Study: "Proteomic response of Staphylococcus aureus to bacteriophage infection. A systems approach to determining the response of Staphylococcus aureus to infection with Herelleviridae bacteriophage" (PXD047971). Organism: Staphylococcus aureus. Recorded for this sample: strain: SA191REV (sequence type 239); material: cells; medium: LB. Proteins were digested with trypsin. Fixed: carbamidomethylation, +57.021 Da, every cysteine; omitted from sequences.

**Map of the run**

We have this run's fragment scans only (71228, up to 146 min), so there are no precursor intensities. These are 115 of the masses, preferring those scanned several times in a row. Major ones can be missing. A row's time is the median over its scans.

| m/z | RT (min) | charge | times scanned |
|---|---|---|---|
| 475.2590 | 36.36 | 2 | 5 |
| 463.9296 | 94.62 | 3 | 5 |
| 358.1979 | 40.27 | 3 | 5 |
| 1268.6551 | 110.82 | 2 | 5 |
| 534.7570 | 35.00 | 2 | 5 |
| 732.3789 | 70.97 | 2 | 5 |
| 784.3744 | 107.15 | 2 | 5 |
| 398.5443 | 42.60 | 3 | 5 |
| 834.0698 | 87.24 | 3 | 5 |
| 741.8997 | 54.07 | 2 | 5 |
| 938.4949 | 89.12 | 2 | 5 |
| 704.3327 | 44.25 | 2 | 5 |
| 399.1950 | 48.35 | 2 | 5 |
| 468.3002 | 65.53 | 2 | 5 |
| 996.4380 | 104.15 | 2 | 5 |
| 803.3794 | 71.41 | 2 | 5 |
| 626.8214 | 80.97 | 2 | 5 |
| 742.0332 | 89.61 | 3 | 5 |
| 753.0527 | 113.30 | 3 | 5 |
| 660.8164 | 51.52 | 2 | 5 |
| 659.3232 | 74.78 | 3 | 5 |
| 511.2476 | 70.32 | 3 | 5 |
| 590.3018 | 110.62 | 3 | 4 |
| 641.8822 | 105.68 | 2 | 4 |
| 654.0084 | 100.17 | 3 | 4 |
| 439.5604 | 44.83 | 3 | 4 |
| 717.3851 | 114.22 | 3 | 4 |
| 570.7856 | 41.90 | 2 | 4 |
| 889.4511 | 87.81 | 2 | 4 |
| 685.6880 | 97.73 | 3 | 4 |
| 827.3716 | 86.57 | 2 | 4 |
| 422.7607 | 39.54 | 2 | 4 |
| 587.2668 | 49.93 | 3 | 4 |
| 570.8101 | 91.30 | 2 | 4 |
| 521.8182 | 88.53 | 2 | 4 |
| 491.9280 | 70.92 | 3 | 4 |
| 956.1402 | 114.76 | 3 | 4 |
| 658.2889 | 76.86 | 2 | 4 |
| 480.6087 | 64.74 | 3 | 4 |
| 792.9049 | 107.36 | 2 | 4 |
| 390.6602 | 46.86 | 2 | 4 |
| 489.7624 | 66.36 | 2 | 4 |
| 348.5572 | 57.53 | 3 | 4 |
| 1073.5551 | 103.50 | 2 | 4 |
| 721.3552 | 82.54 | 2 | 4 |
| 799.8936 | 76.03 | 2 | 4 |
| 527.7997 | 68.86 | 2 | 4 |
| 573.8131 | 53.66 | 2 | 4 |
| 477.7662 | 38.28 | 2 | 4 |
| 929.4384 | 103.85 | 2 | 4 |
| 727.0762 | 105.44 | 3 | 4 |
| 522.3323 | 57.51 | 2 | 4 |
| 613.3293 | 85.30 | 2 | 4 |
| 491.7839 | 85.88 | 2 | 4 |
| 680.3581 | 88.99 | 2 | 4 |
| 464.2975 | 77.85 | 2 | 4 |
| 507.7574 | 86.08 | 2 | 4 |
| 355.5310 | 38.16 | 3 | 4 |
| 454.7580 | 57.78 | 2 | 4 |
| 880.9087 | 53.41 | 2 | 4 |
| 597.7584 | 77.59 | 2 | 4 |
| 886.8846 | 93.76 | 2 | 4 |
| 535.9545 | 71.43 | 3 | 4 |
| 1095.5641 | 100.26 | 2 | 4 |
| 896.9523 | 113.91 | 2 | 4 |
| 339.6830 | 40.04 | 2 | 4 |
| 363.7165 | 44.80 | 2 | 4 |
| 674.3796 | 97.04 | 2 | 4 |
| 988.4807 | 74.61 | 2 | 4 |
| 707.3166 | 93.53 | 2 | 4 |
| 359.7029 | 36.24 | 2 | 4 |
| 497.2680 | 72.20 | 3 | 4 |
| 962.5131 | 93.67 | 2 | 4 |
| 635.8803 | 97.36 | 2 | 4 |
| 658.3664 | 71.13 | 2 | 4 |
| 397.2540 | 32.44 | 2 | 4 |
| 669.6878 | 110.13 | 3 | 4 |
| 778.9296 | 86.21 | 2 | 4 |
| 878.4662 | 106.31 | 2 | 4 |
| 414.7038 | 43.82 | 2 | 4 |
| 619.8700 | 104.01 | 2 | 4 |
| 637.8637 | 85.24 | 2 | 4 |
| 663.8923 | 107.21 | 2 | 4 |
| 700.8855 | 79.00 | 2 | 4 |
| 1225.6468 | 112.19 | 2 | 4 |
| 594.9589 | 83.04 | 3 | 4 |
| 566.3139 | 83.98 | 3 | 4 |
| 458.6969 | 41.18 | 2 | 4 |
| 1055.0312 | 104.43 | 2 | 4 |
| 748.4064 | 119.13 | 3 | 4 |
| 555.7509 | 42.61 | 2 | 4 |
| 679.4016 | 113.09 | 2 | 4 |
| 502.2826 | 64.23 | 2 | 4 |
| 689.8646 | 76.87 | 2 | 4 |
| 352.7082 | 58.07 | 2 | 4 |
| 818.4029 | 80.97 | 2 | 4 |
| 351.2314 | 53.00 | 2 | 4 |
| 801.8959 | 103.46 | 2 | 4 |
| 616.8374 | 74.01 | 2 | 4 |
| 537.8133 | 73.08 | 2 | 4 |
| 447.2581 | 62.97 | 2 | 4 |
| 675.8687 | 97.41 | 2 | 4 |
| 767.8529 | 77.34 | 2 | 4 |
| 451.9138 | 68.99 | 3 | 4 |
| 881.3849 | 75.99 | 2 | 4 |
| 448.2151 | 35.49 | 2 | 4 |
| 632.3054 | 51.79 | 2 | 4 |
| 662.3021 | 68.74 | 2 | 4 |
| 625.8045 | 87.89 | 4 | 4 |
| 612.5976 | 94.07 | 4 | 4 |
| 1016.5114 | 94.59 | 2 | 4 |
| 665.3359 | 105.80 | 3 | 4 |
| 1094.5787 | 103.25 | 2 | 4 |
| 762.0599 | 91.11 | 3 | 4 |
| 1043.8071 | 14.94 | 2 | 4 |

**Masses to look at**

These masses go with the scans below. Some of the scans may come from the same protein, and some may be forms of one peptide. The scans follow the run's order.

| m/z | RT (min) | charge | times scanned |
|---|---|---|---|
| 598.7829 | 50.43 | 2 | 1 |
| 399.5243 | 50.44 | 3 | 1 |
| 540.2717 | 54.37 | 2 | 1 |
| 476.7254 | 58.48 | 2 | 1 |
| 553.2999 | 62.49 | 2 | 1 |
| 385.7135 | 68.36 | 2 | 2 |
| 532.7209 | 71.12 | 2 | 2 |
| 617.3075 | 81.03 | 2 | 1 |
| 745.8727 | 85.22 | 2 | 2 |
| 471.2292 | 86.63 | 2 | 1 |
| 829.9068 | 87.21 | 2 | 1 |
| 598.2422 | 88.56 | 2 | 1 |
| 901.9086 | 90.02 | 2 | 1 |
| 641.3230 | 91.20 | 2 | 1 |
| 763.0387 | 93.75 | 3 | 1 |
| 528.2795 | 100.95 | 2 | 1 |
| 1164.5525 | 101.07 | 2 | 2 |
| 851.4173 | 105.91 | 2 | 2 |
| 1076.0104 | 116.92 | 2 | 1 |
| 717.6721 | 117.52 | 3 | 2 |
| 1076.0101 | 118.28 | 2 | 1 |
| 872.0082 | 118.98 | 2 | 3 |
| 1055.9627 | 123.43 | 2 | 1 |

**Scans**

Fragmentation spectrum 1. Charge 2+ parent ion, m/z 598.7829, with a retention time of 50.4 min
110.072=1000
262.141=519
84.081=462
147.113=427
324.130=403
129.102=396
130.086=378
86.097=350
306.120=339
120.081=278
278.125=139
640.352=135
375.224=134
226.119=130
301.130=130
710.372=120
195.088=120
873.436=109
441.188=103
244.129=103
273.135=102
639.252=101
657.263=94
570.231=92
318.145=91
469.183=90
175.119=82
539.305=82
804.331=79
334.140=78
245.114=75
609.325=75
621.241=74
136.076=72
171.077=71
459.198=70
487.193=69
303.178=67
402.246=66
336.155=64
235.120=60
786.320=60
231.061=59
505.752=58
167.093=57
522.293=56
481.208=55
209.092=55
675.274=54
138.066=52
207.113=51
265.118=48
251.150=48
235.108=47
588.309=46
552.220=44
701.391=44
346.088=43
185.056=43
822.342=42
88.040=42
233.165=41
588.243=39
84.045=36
ID: EGHYTSFIDK, almost certain
Protein: Uncharacterized epimerase/dehydratase SAV0553 (SAV0553, Q99W56)
Peak labels: H immonium = 110.072, y2 = 262.141, K-17 immonium = 84.081, y1 = 147.113, b3 = 324.130, y1-18 = 129.102, y1-17 = 130.086, L/I immonium = 86.097, b3-18 = 306.120, F immonium = 120.081, y3 = 375.224, internal-HY = 301.130, y6 = 710.372, internal-GH = 195.088, y7 = 873.436, y2-18 = 244.129, internal-HY-28 = 273.135, b6-18 = 657.263, b5-18 = 570.231, internal-TSF-18 = 318.145, b4-18 = 469.183, b7-18 = 804.331, y2-17 = 245.114, y5 = 609.325, Y immonium = 136.076, a4 = 459.198, b4 = 487.193, internal-TSF = 336.155, y8^2 = 505.752, internal-GH-28 = 167.093, y4 = 522.293, b6 = 675.274, internal-SF-28 = 207.113, internal-YT = 265.118, internal-SF = 235.108, b7 = 822.342, D immonium = 88.040, b5 = 588.243, E-18 immonium = 84.045

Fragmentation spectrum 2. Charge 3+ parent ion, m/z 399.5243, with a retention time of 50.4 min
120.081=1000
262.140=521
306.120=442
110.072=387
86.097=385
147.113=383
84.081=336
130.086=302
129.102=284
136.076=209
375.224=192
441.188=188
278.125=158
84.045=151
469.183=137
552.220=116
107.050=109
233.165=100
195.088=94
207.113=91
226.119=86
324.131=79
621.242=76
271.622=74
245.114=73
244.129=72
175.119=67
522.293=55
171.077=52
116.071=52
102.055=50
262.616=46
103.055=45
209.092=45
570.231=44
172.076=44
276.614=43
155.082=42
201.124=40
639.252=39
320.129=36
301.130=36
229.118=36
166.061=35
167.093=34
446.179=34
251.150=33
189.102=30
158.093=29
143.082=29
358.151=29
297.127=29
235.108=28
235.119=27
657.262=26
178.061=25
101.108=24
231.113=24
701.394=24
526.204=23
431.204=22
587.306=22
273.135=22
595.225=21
The same neutral mass as scan 1, in a different charge state and at about the same time. Shared peaks include scan 1's b3, y1, y2, y3 and y4.
ID: EGHYTSFIDK, almost certain
Protein: Uncharacterized epimerase/dehydratase SAV0553 (SAV0553, Q99W56)
Peak labels: F immonium = 120.081, y2 = 262.140, b3-18 = 306.120, H immonium = 110.072, L/I immonium = 86.097, y1 = 147.113, K-17 immonium = 84.081, y1-17 = 130.086, y1-18 = 129.102, Y immonium = 136.076, y3 = 375.224, E-18 immonium = 84.045, b4-18 = 469.183, internal-GH = 195.088, internal-SF-28 = 207.113, b3 = 324.131, y2-17 = 245.114, y2-18 = 244.129, y4 = 522.293, a1 = 102.055, b5-18 = 570.231, internal-ID-28 = 201.124, internal-HY = 301.130, internal-ID = 229.118, internal-GH-28 = 167.093, internal-GHY = 358.151, internal-SF = 235.108, b6-18 = 657.262, K immonium = 101.108, internal-HY-28 = 273.135

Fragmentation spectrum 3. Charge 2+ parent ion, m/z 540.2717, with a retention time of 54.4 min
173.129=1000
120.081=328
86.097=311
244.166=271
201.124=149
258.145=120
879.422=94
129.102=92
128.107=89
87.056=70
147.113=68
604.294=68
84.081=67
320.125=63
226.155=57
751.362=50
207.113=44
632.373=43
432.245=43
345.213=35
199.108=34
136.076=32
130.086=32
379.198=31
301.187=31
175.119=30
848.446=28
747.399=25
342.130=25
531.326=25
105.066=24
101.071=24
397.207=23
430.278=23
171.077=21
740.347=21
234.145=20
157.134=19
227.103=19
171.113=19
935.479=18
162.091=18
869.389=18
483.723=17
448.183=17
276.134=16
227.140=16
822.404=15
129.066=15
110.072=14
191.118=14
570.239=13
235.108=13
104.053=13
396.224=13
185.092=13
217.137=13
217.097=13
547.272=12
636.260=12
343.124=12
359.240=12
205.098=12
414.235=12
ID: SIGAFGDSTPK, almost certain
Protein: Uncharacterized epimerase/dehydratase SAV0553 (SAV0553, Q99W56)
Peak labels: a2 = 173.129, F immonium = 120.081, L/I immonium = 86.097, y2 = 244.166, b2 = 201.124, b3 = 258.145, y9 = 879.422, y1-18 = 129.102, y1 = 147.113, y6 = 604.294, K-17 immonium = 84.081, internal-FGD = 320.125, y2-18 = 226.155, y7 = 751.362, y4 = 432.245, y3 = 345.213, internal-TP = 199.108, y1-17 = 130.086, internal-GA-28 = 101.071, internal-IG = 171.113, internal-GAF = 276.134, y2-17 = 227.140, y8 = 822.404, internal-GA = 129.066, y5 = 547.272, internal-FG = 205.098, y4-18 = 414.235

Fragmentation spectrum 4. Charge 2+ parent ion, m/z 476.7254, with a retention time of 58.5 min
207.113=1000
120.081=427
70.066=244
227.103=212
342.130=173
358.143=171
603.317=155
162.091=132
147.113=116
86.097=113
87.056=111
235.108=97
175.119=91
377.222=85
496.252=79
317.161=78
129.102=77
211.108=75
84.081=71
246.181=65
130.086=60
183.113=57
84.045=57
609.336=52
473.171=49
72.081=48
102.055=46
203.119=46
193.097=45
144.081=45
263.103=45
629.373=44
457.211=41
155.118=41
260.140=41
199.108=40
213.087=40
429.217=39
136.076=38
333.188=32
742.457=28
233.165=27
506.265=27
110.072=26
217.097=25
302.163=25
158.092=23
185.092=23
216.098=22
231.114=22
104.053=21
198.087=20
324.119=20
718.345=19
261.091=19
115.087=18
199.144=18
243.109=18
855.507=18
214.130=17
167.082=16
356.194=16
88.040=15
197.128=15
ID: SFDPEMVK, almost certain
Protein: Uncharacterized epimerase/dehydratase SAV0553 (SAV0553, Q99W56)
Peak labels: a2 = 207.113, F immonium = 120.081, P immonium = 70.066, internal-PE = 227.103, internal-DPE = 342.130, internal-PEM = 358.143, y5 = 603.317, y1 = 147.113, b2 = 235.108, y3 = 377.222, y1-18 = 129.102, K-17 immonium = 84.081, y2 = 246.181, y1-17 = 130.086, E-18 immonium = 84.045, internal-DPEM = 473.171, V immonium = 72.081, E immonium = 102.055, internal-FD = 263.103, internal-PEMV = 457.211, internal-PE-28 = 199.108, internal-DP = 213.087, y4 = 506.265, b2-18 = 217.097, y5^2 = 302.163, internal-DP-28 = 185.092, internal-MV = 231.114, M immonium = 104.053, internal-DPE-18 = 324.119, y6 = 718.345, internal-EM = 261.091, D immonium = 88.040

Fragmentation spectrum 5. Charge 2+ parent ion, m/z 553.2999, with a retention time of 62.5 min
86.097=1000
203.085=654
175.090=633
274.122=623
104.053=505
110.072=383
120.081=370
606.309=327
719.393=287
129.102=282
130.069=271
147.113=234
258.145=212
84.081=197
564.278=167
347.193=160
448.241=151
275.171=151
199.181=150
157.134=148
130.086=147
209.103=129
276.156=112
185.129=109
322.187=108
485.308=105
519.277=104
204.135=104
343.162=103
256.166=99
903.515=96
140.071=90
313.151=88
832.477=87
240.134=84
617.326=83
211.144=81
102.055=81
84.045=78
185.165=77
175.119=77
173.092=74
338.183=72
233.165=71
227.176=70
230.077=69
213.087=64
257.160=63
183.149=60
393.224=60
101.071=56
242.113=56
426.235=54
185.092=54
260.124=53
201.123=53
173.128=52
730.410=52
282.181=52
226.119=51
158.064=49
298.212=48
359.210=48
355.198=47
ID: MAALLSATAEK, almost certain
Protein: Uncharacterized epimerase/dehydratase SAV0553 (SAV0553, Q99W56)
Peak labels: L/I immonium = 86.097, b2 = 203.085, a2 = 175.090, b3 = 274.122, M immonium = 104.053, y6 = 606.309, y7 = 719.393, y1-18 = 129.102, y1 = 147.113, y2-18 = 258.145, K-17 immonium = 84.081, y3 = 347.193, y4 = 448.241, internal-LL-28 = 199.181, internal-AL-28 = 157.134, y1-17 = 130.086, y2 = 276.156, internal-AL = 185.129, y5 = 519.277, internal-AAL = 256.166, y9 = 903.515, y8 = 832.477, E immonium = 102.055, E-18 immonium = 84.045, internal-AT = 173.092, internal-LL = 227.176, internal-SAT-18 = 242.113, internal-SAT = 260.124, internal-LS = 201.123, internal-LS-28 = 173.128, internal-ALL = 298.212

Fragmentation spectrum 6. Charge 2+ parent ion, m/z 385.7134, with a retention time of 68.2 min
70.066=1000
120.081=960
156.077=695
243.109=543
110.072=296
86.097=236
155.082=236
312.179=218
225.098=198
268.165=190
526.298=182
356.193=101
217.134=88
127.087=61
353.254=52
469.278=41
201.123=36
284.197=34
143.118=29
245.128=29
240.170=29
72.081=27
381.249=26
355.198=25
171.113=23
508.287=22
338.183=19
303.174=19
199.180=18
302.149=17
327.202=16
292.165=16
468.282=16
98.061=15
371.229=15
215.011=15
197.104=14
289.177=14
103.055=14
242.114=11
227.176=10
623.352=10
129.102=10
ID: FPGLISH, almost certain
Protein: Uncharacterized epimerase/dehydratase SAV0553 (SAV0553, Q99W56)
Peak labels: P immonium = 70.066, F immonium = 120.081, y1 = 156.077, y2 = 243.109, H immonium = 110.072, L/I immonium = 86.097, internal-PG = 155.082, y6^2 = 312.179, y2-18 = 225.098, internal-PGL = 268.165, y5 = 526.298, y3 = 356.193, a2 = 217.134, internal-PG-28 = 127.087, y4 = 469.278, internal-IS = 201.123, internal-GLI = 284.197, internal-GL-28 = 143.118, b2 = 245.128, internal-PGLI = 381.249, internal-GL = 171.113, y5-18 = 508.287, y3-18 = 338.183, y6-18^2 = 303.174, internal-LI-28 = 199.180, b3 = 302.149, internal-PGLIS = 468.282, internal-GLIS = 371.229, internal-LI = 227.176, y6 = 623.352

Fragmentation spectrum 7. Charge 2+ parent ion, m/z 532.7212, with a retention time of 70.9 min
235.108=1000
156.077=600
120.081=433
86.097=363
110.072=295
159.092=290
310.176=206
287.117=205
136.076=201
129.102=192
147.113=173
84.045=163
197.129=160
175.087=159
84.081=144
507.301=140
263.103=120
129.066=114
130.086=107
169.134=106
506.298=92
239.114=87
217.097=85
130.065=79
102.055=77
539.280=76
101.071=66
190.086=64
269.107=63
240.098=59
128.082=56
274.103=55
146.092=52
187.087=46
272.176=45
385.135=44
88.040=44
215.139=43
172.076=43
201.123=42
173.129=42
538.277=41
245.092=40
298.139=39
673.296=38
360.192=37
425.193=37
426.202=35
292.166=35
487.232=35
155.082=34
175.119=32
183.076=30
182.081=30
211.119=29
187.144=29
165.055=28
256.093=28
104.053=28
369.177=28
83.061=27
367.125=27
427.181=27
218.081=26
ID: DFEADSLMH, almost certain
Protein: Uncharacterized epimerase/dehydratase SAV0553 (SAV0553, Q99W56)
Peak labels: a2 = 235.108, y1 = 156.077, F immonium = 120.081, L/I immonium = 86.097, H immonium = 110.072, y2 = 287.117, E-18 immonium = 84.045, b2 = 263.103, E immonium = 102.055, y2-18 = 269.107, internal-ADS = 274.103, a1 = 88.040, internal-SL = 201.123, internal-SL-28 = 173.129, b2-18 = 245.092, y6 = 673.296, y4 = 487.232, internal-ADS-18 = 256.093, M immonium = 104.053

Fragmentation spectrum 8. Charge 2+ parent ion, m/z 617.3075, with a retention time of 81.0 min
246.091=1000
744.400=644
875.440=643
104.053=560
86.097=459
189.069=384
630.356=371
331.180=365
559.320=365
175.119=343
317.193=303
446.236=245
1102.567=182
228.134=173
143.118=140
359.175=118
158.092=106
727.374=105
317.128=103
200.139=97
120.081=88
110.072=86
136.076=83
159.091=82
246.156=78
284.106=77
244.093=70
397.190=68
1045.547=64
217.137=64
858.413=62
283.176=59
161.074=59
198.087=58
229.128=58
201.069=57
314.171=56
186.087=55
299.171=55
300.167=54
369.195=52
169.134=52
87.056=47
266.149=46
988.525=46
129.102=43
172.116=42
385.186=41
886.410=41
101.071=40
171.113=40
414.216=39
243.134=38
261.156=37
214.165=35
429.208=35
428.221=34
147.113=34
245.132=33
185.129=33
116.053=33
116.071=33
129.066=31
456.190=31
ID: MGGLMNALEAAR, almost certain
Protein: Uncharacterized epimerase/dehydratase SAV0553 (SAV0553, Q99W56)
Peak labels: b3 = 246.091, y7 = 744.400, y8 = 875.440, M immonium = 104.053, L/I immonium = 86.097, b2 = 189.069, y6 = 630.356, a4 = 331.180, y5 = 559.320, y1 = 175.119, y3 = 317.193, y4 = 446.236, y11 = 1102.567, internal-GGL = 228.134, internal-GL-28 = 143.118, b4 = 359.175, y1-17 = 158.092, y7-17 = 727.374, internal-MNA = 317.128, y2 = 246.156, y10 = 1045.547, internal-LM-28 = 217.137, y8-17 = 858.413, a2 = 161.074, y2-17 = 229.128, internal-ALE = 314.171, internal-NA = 186.087, internal-NAL = 299.171, y3-17 = 300.167, N immonium = 87.056, y9 = 988.525, internal-GL = 171.113, internal-LE = 243.134, y4-17 = 429.208, y4-18 = 428.221, internal-LM = 245.132, internal-AL = 185.129

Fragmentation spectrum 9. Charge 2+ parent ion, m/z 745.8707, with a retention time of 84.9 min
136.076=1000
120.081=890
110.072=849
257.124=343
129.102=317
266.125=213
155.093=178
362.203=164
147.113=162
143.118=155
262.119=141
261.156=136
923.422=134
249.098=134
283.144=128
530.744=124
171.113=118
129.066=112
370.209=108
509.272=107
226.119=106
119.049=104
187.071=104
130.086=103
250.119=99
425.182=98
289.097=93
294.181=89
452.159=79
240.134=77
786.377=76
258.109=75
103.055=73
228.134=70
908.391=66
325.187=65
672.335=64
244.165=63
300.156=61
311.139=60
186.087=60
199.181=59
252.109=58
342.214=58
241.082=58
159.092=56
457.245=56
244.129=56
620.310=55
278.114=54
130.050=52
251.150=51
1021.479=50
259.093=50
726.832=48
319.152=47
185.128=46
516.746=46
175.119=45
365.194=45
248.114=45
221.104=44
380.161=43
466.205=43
ID: VAGELLCQYYFK, almost certain
Protein: Uncharacterized epimerase/dehydratase SAV0553 (SAV0553, Q99W56)
Peak labels: Y immonium = 136.076, F immonium = 120.081, y1-18 = 129.102, y1 = 147.113, a2 = 143.118, b2 = 171.113, y1-17 = 130.086, y2 = 294.181, internal-CQY = 452.159, internal-AGE = 258.109, b3 = 228.134, y6 = 908.391, internal-GEL = 300.156, y3 = 457.245, y4 = 620.310, y7 = 1021.479

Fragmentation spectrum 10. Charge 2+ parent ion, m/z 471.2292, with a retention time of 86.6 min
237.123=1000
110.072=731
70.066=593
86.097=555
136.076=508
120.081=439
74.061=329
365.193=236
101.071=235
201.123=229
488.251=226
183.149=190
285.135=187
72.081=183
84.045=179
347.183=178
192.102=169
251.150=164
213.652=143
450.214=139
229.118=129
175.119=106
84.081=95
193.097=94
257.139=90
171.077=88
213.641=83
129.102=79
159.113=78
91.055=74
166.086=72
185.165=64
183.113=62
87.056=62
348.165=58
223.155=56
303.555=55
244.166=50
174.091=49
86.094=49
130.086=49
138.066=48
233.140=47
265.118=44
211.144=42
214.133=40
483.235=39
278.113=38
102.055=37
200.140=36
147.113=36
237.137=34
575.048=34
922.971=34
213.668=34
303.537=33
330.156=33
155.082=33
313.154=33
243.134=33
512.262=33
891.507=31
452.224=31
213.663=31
ID: no confident match

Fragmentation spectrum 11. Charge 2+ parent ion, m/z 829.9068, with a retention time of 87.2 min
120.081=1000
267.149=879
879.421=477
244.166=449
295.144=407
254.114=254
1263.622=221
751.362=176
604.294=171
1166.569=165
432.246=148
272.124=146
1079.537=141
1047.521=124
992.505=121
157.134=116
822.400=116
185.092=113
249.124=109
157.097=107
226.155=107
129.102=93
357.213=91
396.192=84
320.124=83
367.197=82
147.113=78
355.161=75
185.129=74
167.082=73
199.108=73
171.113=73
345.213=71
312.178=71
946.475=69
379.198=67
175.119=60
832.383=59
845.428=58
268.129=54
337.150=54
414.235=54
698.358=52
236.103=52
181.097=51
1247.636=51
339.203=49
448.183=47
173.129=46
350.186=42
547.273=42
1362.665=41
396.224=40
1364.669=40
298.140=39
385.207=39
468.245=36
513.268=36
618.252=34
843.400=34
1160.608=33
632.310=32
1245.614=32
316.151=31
Compared with scan 3, the neutral mass is about 579.27 Da heavier. Recurring here: scan 3's y2, y3, y4, y5, y6, y7, y8 and y9.
ID: FFTPSSIGAFGDSTPK, almost certain
Protein: Uncharacterized epimerase/dehydratase SAV0553 (SAV0553, Q99W56)
Peak labels: F immonium = 120.081, a2 = 267.149, y9 = 879.421, y2 = 244.166, b2 = 295.144, internal-PSS-18 = 254.114, y13 = 1263.622, y7 = 751.362, y6 = 604.294, y12 = 1166.569, y4 = 432.246, internal-PSS = 272.124, y11 = 1079.537, y10 = 992.505, y8 = 822.400, internal-PS = 185.092, internal-FT = 249.124, internal-PS-28 = 157.097, y2-18 = 226.155, y1-18 = 129.102, b3 = 396.192, internal-FGD = 320.124, y1 = 147.113, internal-PS-18 = 167.082, internal-TP = 199.108, internal-IG = 171.113, y3 = 345.213, y4-18 = 414.235, internal-TP-18 = 181.097, y5 = 547.273, y14 = 1364.669, internal-PSSI = 385.207, internal-PSSIGA = 513.268, y13^2 = 632.310, y13-18 = 1245.614

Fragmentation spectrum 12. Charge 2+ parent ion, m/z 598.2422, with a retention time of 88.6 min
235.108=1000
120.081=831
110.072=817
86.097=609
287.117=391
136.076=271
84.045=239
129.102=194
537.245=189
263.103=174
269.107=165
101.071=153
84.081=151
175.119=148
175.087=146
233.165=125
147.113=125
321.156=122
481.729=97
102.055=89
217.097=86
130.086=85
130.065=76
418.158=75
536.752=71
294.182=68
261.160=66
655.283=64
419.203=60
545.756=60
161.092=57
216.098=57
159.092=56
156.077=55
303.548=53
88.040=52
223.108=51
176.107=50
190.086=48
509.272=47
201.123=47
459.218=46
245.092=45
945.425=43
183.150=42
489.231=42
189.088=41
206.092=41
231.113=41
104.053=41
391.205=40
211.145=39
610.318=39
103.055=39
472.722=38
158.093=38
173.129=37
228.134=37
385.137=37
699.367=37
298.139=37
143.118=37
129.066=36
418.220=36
ID: no confident match

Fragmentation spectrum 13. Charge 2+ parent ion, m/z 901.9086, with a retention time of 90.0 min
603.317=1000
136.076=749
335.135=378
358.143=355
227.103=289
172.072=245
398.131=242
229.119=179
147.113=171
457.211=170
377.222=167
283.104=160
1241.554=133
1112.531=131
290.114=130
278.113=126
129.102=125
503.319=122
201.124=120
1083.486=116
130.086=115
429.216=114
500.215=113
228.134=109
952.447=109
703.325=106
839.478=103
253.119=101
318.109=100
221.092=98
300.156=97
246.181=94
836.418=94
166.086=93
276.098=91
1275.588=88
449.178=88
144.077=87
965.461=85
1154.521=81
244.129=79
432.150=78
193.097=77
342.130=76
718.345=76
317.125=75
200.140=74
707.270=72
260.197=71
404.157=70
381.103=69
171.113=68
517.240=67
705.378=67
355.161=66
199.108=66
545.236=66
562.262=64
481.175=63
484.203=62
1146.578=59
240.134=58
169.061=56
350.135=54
Relative to scan 4, the neutral mass is about 850.37 Da heavier. Recurring here: scan 4's y1, y2, y3, y5 and y6.
ID: NGYNLSAMSFDPEMVK, almost certain
Protein: Uncharacterized epimerase/dehydratase SAV0553 (SAV0553, Q99W56)
Peak labels: y5 = 603.317, Y immonium = 136.076, b3 = 335.135, internal-PEM = 358.143, internal-PE = 227.103, b2 = 172.072, y1 = 147.113, internal-PEMV = 457.211, y3 = 377.222, y11 = 1241.554, internal-YN = 278.113, y1-18 = 129.102, internal-LS = 201.124, y9 = 1083.486, y1-17 = 130.086, internal-NL = 228.134, y8 = 952.447, b3-17 = 318.109, internal-GY = 221.092, y2 = 246.181, b4 = 449.178, a2 = 144.077, y10 = 1154.521, b4-17 = 432.150, internal-GY-28 = 193.097, internal-DPE = 342.130, y6 = 718.345, b3-18 = 317.125, internal-NL-28 = 200.140, internal-PE-28 = 199.108, b5-17 = 545.236, b5 = 562.262, internal-MSFD = 481.175, internal-SFD = 350.135
Likely interfering peptide: EGNDLYFEMSDSGVIK, charge 2, m/z 902.40; its peaks: y2 = 260.197, y5 = 503.319, y7 = 705.378, y8 = 836.418, y9 = 965.461, y10 = 1112.531, y11 = 1275.588

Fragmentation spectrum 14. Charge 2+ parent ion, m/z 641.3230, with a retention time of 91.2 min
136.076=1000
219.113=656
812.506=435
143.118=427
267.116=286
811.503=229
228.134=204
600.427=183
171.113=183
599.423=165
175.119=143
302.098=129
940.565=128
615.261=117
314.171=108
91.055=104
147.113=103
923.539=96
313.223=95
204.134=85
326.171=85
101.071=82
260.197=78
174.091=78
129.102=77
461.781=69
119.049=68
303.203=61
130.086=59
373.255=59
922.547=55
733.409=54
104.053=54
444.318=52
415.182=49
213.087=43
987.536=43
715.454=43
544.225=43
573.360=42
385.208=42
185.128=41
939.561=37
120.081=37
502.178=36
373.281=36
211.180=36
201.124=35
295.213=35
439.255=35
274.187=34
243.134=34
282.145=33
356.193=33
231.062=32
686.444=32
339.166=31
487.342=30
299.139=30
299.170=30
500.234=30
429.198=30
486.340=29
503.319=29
ID: YMDDAIEAIIK, highly likely
Protein: Uncharacterized epimerase/dehydratase SAV0553 (SAV0553, Q99W56)
Peak labels: Y immonium = 136.076, a2 = 267.116, internal-DDA = 302.098, internal-AIE = 314.171, y1 = 147.113, y2 = 260.197, y1-18 = 129.102, y1-17 = 130.086, M immonium = 104.053, y4 = 444.318, internal-DDAI = 415.182, y9 = 987.536, y5 = 573.360, internal-AIEA = 385.208, y3 = 373.281, y6 = 686.444, internal-DAIE = 429.198

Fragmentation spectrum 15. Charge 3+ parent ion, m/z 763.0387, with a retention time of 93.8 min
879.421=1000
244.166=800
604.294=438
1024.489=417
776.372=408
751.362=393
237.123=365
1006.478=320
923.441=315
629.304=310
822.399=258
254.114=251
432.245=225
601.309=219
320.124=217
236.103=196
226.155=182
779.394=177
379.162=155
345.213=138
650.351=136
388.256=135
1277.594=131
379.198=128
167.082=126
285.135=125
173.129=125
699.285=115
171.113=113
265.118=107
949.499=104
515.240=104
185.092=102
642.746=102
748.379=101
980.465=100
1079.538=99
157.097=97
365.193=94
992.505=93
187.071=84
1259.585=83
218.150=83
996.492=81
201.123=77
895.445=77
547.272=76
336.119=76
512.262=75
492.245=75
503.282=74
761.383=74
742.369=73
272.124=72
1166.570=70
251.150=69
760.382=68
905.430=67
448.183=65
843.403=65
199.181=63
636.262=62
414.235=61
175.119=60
Compared with scan 11, this peptide measures about 628.30 Da heavier. Shared peaks include scan 11's y5, y6, y7, y8, y9, y10, y11 and y12. Moved by the same mass: scan 11's b2 to 923.441 (b7 here), b3 to 1024.489 (b8 here).
ID: TYNLHFFTPSSIGAFGDSTPK, almost certain
Protein: Uncharacterized epimerase/dehydratase SAV0553 (SAV0553, Q99W56)
Peak labels: y9 = 879.421, y2 = 244.166, y6 = 604.294, b8 = 1024.489, b6 = 776.372, y7 = 751.362, a2 = 237.123, b8-18 = 1006.478, b7 = 923.441, b5 = 629.304, y8 = 822.399, internal-PSS-18 = 254.114, y4 = 432.245, a5 = 601.309, internal-FGD = 320.124, y2-18 = 226.155, b3 = 379.162, y3 = 345.213, b11-18 = 1277.594, internal-PS-18 = 167.082, internal-HF = 285.135, internal-SI-28 = 173.129, internal-IG = 171.113, b2 = 265.118, internal-PS = 185.092, a6 = 748.379, y11 = 1079.538, internal-PS-28 = 157.097, internal-NLH = 365.193, y10 = 992.505, a8 = 996.492, internal-SI = 201.123, a7 = 895.445, y5 = 547.272, internal-NLHF = 512.262, b4 = 492.245, internal-PSS = 272.124, y12 = 1166.570, internal-LH = 251.150, b7-18 = 905.430, y4-18 = 414.235

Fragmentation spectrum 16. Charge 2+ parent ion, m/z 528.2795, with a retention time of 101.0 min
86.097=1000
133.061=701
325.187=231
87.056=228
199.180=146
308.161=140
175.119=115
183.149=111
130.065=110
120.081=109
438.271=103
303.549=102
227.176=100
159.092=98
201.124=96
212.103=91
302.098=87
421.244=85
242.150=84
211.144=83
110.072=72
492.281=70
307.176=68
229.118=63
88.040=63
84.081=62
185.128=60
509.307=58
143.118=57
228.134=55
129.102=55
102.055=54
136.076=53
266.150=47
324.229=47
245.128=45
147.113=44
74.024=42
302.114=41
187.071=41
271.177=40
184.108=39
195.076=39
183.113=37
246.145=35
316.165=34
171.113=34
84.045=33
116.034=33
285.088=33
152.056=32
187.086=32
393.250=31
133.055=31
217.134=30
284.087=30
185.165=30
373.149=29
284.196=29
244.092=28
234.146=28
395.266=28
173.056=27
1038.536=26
ID: NPILAWDLN, almost certain
Protein: Uncharacterized epimerase/dehydratase SAV0553 (SAV0553, Q99W56)
Peak labels: L/I immonium = 86.097, y1 = 133.061, b3 = 325.187, a1 = 87.056, internal-IL-28 = 199.180, b3-17 = 308.161, internal-PI-28 = 183.149, b4 = 438.271, internal-IL = 227.176, W immonium = 159.092, b2 = 212.103, b4-17 = 421.244, internal-PI = 211.144, b5-17 = 492.281, b3-18 = 307.176, y2-17 = 229.118, D immonium = 88.040, internal-LA = 185.128, b5 = 509.307, y2-18 = 228.134, internal-PIL = 324.229, internal-WD = 302.114, a2 = 184.108, b2-17 = 195.076, y2 = 246.145, y1-17 = 116.034, internal-AWD = 373.149, internal-PILA = 395.266

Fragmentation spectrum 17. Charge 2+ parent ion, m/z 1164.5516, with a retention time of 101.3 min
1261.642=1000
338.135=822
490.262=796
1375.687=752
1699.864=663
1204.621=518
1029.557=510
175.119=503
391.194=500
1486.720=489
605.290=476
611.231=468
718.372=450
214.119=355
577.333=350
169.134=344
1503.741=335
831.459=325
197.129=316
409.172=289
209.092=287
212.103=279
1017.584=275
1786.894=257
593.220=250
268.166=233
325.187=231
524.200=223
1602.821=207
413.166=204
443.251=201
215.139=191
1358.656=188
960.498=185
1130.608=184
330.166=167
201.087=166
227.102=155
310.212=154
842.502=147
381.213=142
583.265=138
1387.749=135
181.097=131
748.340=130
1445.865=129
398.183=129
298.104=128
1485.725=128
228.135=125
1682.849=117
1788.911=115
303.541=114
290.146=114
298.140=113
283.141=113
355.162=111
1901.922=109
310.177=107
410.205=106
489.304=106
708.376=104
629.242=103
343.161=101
ID: EPEADSPVQNGPFEILDVTDR, almost certain
Protein: Uncharacterized epimerase/dehydratase SAV0553 (SAV0553, Q99W56)
Peak labels: y11 = 1261.642, b3-18 = 338.135, y4 = 490.262, y12 = 1375.687, y15 = 1699.864, y10 = 1204.621, y1 = 175.119, y3 = 391.194, y13-17 = 1486.720, y5 = 605.290, b6-18 = 611.231, y6 = 718.372, internal-PV-28 = 169.134, y13 = 1503.741, y7 = 831.459, internal-PV = 197.129, b4-18 = 409.172, b2-18 = 209.092, y16 = 1786.894, internal-PVQ = 325.187, b5-18 = 524.200, y14 = 1602.821, internal-PEAD = 413.166, y12-17 = 1358.656, y8 = 960.498, internal-EA = 201.087, b2 = 227.102, y13-18 = 1485.725, internal-VQ = 228.135, y15-17 = 1682.849, y2 = 290.146, internal-PEA = 298.140, y17 = 1901.922, b6 = 629.242

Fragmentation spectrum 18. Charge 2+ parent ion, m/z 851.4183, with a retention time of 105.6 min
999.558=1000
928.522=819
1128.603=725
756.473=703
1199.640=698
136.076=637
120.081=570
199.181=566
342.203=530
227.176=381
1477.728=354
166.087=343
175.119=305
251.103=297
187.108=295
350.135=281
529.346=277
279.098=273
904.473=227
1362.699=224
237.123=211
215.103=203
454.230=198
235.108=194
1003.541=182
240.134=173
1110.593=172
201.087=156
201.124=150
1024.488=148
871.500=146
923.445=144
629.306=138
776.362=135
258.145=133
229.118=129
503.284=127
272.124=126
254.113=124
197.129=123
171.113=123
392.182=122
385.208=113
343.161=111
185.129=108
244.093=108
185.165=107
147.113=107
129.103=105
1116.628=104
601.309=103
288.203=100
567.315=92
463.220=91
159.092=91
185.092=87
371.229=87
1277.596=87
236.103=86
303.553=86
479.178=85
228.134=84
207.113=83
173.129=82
Relative to scan 15, the neutral mass is about 585.27 Da lighter. Shared peaks include that scan's b5, b7 and b8. Shifted by that mass: that scan's y7 to 166.087 (y1 here), y8 to 237.123 (y2 here).
ID: TYNLHFFTPSSIGAF, highly likely
Protein: Uncharacterized epimerase/dehydratase SAV0553 (SAV0553, Q99W56)
Peak labels: Y immonium = 136.076, F immonium = 120.081, y1 = 166.087, y2 = 237.123, b8 = 1024.488, b7 = 923.445, b5 = 629.306, a5 = 601.309, b11-18 = 1277.596

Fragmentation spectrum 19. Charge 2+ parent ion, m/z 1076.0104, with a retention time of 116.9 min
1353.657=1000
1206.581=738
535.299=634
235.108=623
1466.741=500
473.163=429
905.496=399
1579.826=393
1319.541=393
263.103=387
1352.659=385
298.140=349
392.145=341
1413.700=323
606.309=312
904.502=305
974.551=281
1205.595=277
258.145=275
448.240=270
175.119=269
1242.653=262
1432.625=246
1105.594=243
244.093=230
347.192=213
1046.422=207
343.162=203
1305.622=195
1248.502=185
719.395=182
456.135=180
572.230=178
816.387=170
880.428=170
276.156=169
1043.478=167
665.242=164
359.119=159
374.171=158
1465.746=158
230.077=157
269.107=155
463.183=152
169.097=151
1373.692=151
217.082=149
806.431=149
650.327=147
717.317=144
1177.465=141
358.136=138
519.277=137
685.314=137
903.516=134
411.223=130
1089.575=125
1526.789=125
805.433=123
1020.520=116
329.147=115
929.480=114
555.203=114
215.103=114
Compared with scan 5, this peptide measures about 1045.42 Da heavier. The peaks in common include that scan's y2, y3, y4, y5, y6, y7 and y9. Shifted by that mass: scan 5's b2 to 1248.502 (b11 here), b3 to 1319.541 (b12 here).
ID: DFEADSLMHMAALLSATAEK, almost certain
Protein: Uncharacterized epimerase/dehydratase SAV0553 (SAV0553, Q99W56)
Peak labels: a2 = 235.108, b12 = 1319.541, b2 = 263.103, b3 = 392.145, y6 = 606.309, y10 = 974.551, y2-18 = 258.145, y4 = 448.240, y12 = 1242.653, b13 = 1432.625, y11 = 1105.594, y3 = 347.192, b9 = 1046.422, b11 = 1248.502, y7 = 719.395, y2 = 276.156, b6 = 665.242, b4 = 463.183, y13 = 1373.692, b10 = 1177.465, y5 = 519.277, y9 = 903.516

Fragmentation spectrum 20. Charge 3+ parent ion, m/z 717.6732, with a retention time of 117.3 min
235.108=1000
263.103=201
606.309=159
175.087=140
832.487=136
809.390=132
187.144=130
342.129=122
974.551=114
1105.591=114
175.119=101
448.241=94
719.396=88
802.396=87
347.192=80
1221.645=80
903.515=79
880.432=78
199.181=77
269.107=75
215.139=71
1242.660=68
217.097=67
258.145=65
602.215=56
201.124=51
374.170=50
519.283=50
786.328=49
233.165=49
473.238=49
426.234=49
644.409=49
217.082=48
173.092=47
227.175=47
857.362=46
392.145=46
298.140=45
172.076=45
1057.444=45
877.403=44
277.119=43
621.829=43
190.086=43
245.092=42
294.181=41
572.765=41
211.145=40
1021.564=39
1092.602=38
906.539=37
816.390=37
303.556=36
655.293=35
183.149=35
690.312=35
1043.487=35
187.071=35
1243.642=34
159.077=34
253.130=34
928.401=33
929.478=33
The same neutral mass as scan 19, in a different charge state and at about the same time. Shared peaks include that scan's y4, y5, y6, y7, y9, y10, y11 and y12.
ID: DFEADSLMHMAALLSATAEK, almost certain
Protein: Uncharacterized epimerase/dehydratase SAV0553 (SAV0553, Q99W56)
Peak labels: a2 = 235.108, b2 = 263.103, y6 = 606.309, y10 = 974.551, y11 = 1105.591, y4 = 448.241, y7 = 719.396, y3 = 347.192, y9 = 903.515, y17^2 = 880.432, internal-LL-28 = 199.181, internal-MH = 269.107, y12 = 1242.660, y2-18 = 258.145, internal-SL = 201.124, y5 = 519.283, internal-AT = 173.092, internal-LL = 227.175, b3 = 392.145, internal-FE = 277.119, y12^2 = 621.829, b2-18 = 245.092, internal-AD = 187.071, internal-SA = 159.077
Likely interfering peptide: TIEADYVLVTVGR, charge 2, m/z 718.39; its peaks: y1 = 175.119, b2 = 215.139, y6 = 644.409, y8 = 906.539, y9 = 1021.564, y10 = 1092.602, y11 = 1221.645

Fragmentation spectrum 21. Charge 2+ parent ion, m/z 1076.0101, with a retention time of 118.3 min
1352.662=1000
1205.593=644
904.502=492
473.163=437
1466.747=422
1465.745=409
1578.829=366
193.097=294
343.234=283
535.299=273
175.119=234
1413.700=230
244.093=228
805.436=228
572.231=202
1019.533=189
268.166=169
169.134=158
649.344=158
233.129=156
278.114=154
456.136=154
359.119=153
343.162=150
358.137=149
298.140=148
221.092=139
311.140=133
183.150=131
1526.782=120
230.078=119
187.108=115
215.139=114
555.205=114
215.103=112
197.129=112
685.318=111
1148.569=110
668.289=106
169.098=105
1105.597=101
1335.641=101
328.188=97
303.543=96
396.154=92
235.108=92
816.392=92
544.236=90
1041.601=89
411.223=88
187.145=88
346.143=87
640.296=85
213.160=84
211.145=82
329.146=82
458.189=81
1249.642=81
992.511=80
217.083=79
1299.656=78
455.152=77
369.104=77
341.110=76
ID: DFEADSLMHMAALLSATAEK, about even
Protein: Uncharacterized epimerase/dehydratase SAV0553 (SAV0553, Q99W56), if the peptide is right
Peak labels: y11 = 1105.597, a2 = 235.108

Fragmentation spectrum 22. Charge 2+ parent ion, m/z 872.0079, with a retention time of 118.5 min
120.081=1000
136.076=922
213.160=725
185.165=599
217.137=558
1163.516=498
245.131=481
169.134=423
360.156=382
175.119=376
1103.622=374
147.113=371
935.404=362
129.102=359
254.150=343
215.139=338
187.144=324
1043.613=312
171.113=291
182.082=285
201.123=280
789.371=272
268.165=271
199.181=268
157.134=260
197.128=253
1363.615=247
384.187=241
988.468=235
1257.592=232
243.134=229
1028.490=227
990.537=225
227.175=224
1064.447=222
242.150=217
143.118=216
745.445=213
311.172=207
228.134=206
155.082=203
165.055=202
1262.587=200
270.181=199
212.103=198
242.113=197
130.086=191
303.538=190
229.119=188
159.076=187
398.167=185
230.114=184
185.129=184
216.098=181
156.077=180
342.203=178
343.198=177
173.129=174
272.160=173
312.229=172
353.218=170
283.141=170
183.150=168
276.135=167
ID: IMITGALGQIGTELVVK, highly likely
Protein: Uncharacterized epimerase/dehydratase SAV0553 (SAV0553, Q99W56)
Peak labels: a2 = 217.137, b2 = 245.131, y1 = 147.113, y1-18 = 129.102, y10 = 1043.613, y7 = 745.445, y1-17 = 130.086

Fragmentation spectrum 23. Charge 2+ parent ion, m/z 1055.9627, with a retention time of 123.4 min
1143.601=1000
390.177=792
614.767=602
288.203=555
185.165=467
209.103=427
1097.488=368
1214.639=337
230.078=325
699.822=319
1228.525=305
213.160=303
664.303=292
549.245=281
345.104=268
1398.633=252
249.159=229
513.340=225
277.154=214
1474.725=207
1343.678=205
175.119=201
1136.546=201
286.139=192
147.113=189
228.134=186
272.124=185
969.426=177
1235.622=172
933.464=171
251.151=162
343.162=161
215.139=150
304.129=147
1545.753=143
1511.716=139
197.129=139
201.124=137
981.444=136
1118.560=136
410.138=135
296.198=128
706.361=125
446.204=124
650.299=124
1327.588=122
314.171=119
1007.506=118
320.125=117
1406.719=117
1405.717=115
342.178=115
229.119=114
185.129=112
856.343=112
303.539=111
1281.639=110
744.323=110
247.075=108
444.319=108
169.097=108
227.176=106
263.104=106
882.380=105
ID: GTYMDMMYMDDAIEAIIK, about even
Protein: Uncharacterized epimerase/dehydratase SAV0553 (SAV0553, Q99W56), if the peptide is right
Peak labels: y1 = 147.113, b3-18 = 304.129, y10 = 1118.560, y11 = 1281.639, y4 = 444.319

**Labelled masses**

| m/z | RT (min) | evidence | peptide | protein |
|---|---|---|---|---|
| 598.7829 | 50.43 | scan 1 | EGHYTSFIDK | SAV0553 |
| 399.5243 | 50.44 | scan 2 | EGHYTSFIDK | SAV0553 |
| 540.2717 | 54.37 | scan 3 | SIGAFGDSTPK | SAV0553 |
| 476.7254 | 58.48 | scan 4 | SFDPEMVK | SAV0553 |
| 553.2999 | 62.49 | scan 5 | MAALLSATAEK | SAV0553 |
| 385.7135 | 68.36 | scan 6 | FPGLISH | SAV0553 |
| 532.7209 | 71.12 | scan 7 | DFEADSLMH | SAV0553 |
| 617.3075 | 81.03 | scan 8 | MGGLMNALEAAR | SAV0553 |
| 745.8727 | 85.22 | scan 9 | VAGELLCQYYFK | SAV0553 |
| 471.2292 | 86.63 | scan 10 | unknown | - |
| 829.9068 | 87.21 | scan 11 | FFTPSSIGAFGDSTPK | SAV0553 |
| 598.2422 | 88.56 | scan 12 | unknown | - |
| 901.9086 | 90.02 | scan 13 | NGYNLSAMSFDPEMVK | SAV0553 |
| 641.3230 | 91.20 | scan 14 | YMDDAIEAIIK | SAV0553 |
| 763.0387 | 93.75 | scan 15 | TYNLHFFTPSSIGAFGDSTPK | SAV0553 |
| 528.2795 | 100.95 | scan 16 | NPILAWDLN | SAV0553 |
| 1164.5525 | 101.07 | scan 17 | EPEADSPVQNGPFEILDVTDR | SAV0553 |
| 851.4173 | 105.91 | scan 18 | TYNLHFFTPSSIGAF | SAV0553 |
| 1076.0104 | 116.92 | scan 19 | DFEADSLMHMAALLSATAEK | SAV0553 |
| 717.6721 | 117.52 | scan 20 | DFEADSLMHMAALLSATAEK | SAV0553 |
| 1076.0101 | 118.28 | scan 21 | DFEADSLMHMAALLSATAEK (uncertain) | SAV0553, if the peptide is right |
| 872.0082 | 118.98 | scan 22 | IMITGALGQIGTELVVK | SAV0553 |
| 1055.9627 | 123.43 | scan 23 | GTYMDMMYMDDAIEAIIK (uncertain) | SAV0553, if the peptide is right |

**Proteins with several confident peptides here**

- Scans 1, 2, 3, 4, 5, 6, 7, 8, 9, 11, 13, 14, 15, 16, 17, 18, 19, 20 and 22: 17 peptides of Uncharacterized epimerase/dehydratase SAV0553 (SAV0553, Q99W56). These scans cover residues 4-20, 37-57, 66-127, 147-158, 169-175, 197-206, 214-224 and 237-252 of its 321 residues. Scans 21 and 23 may belong here too.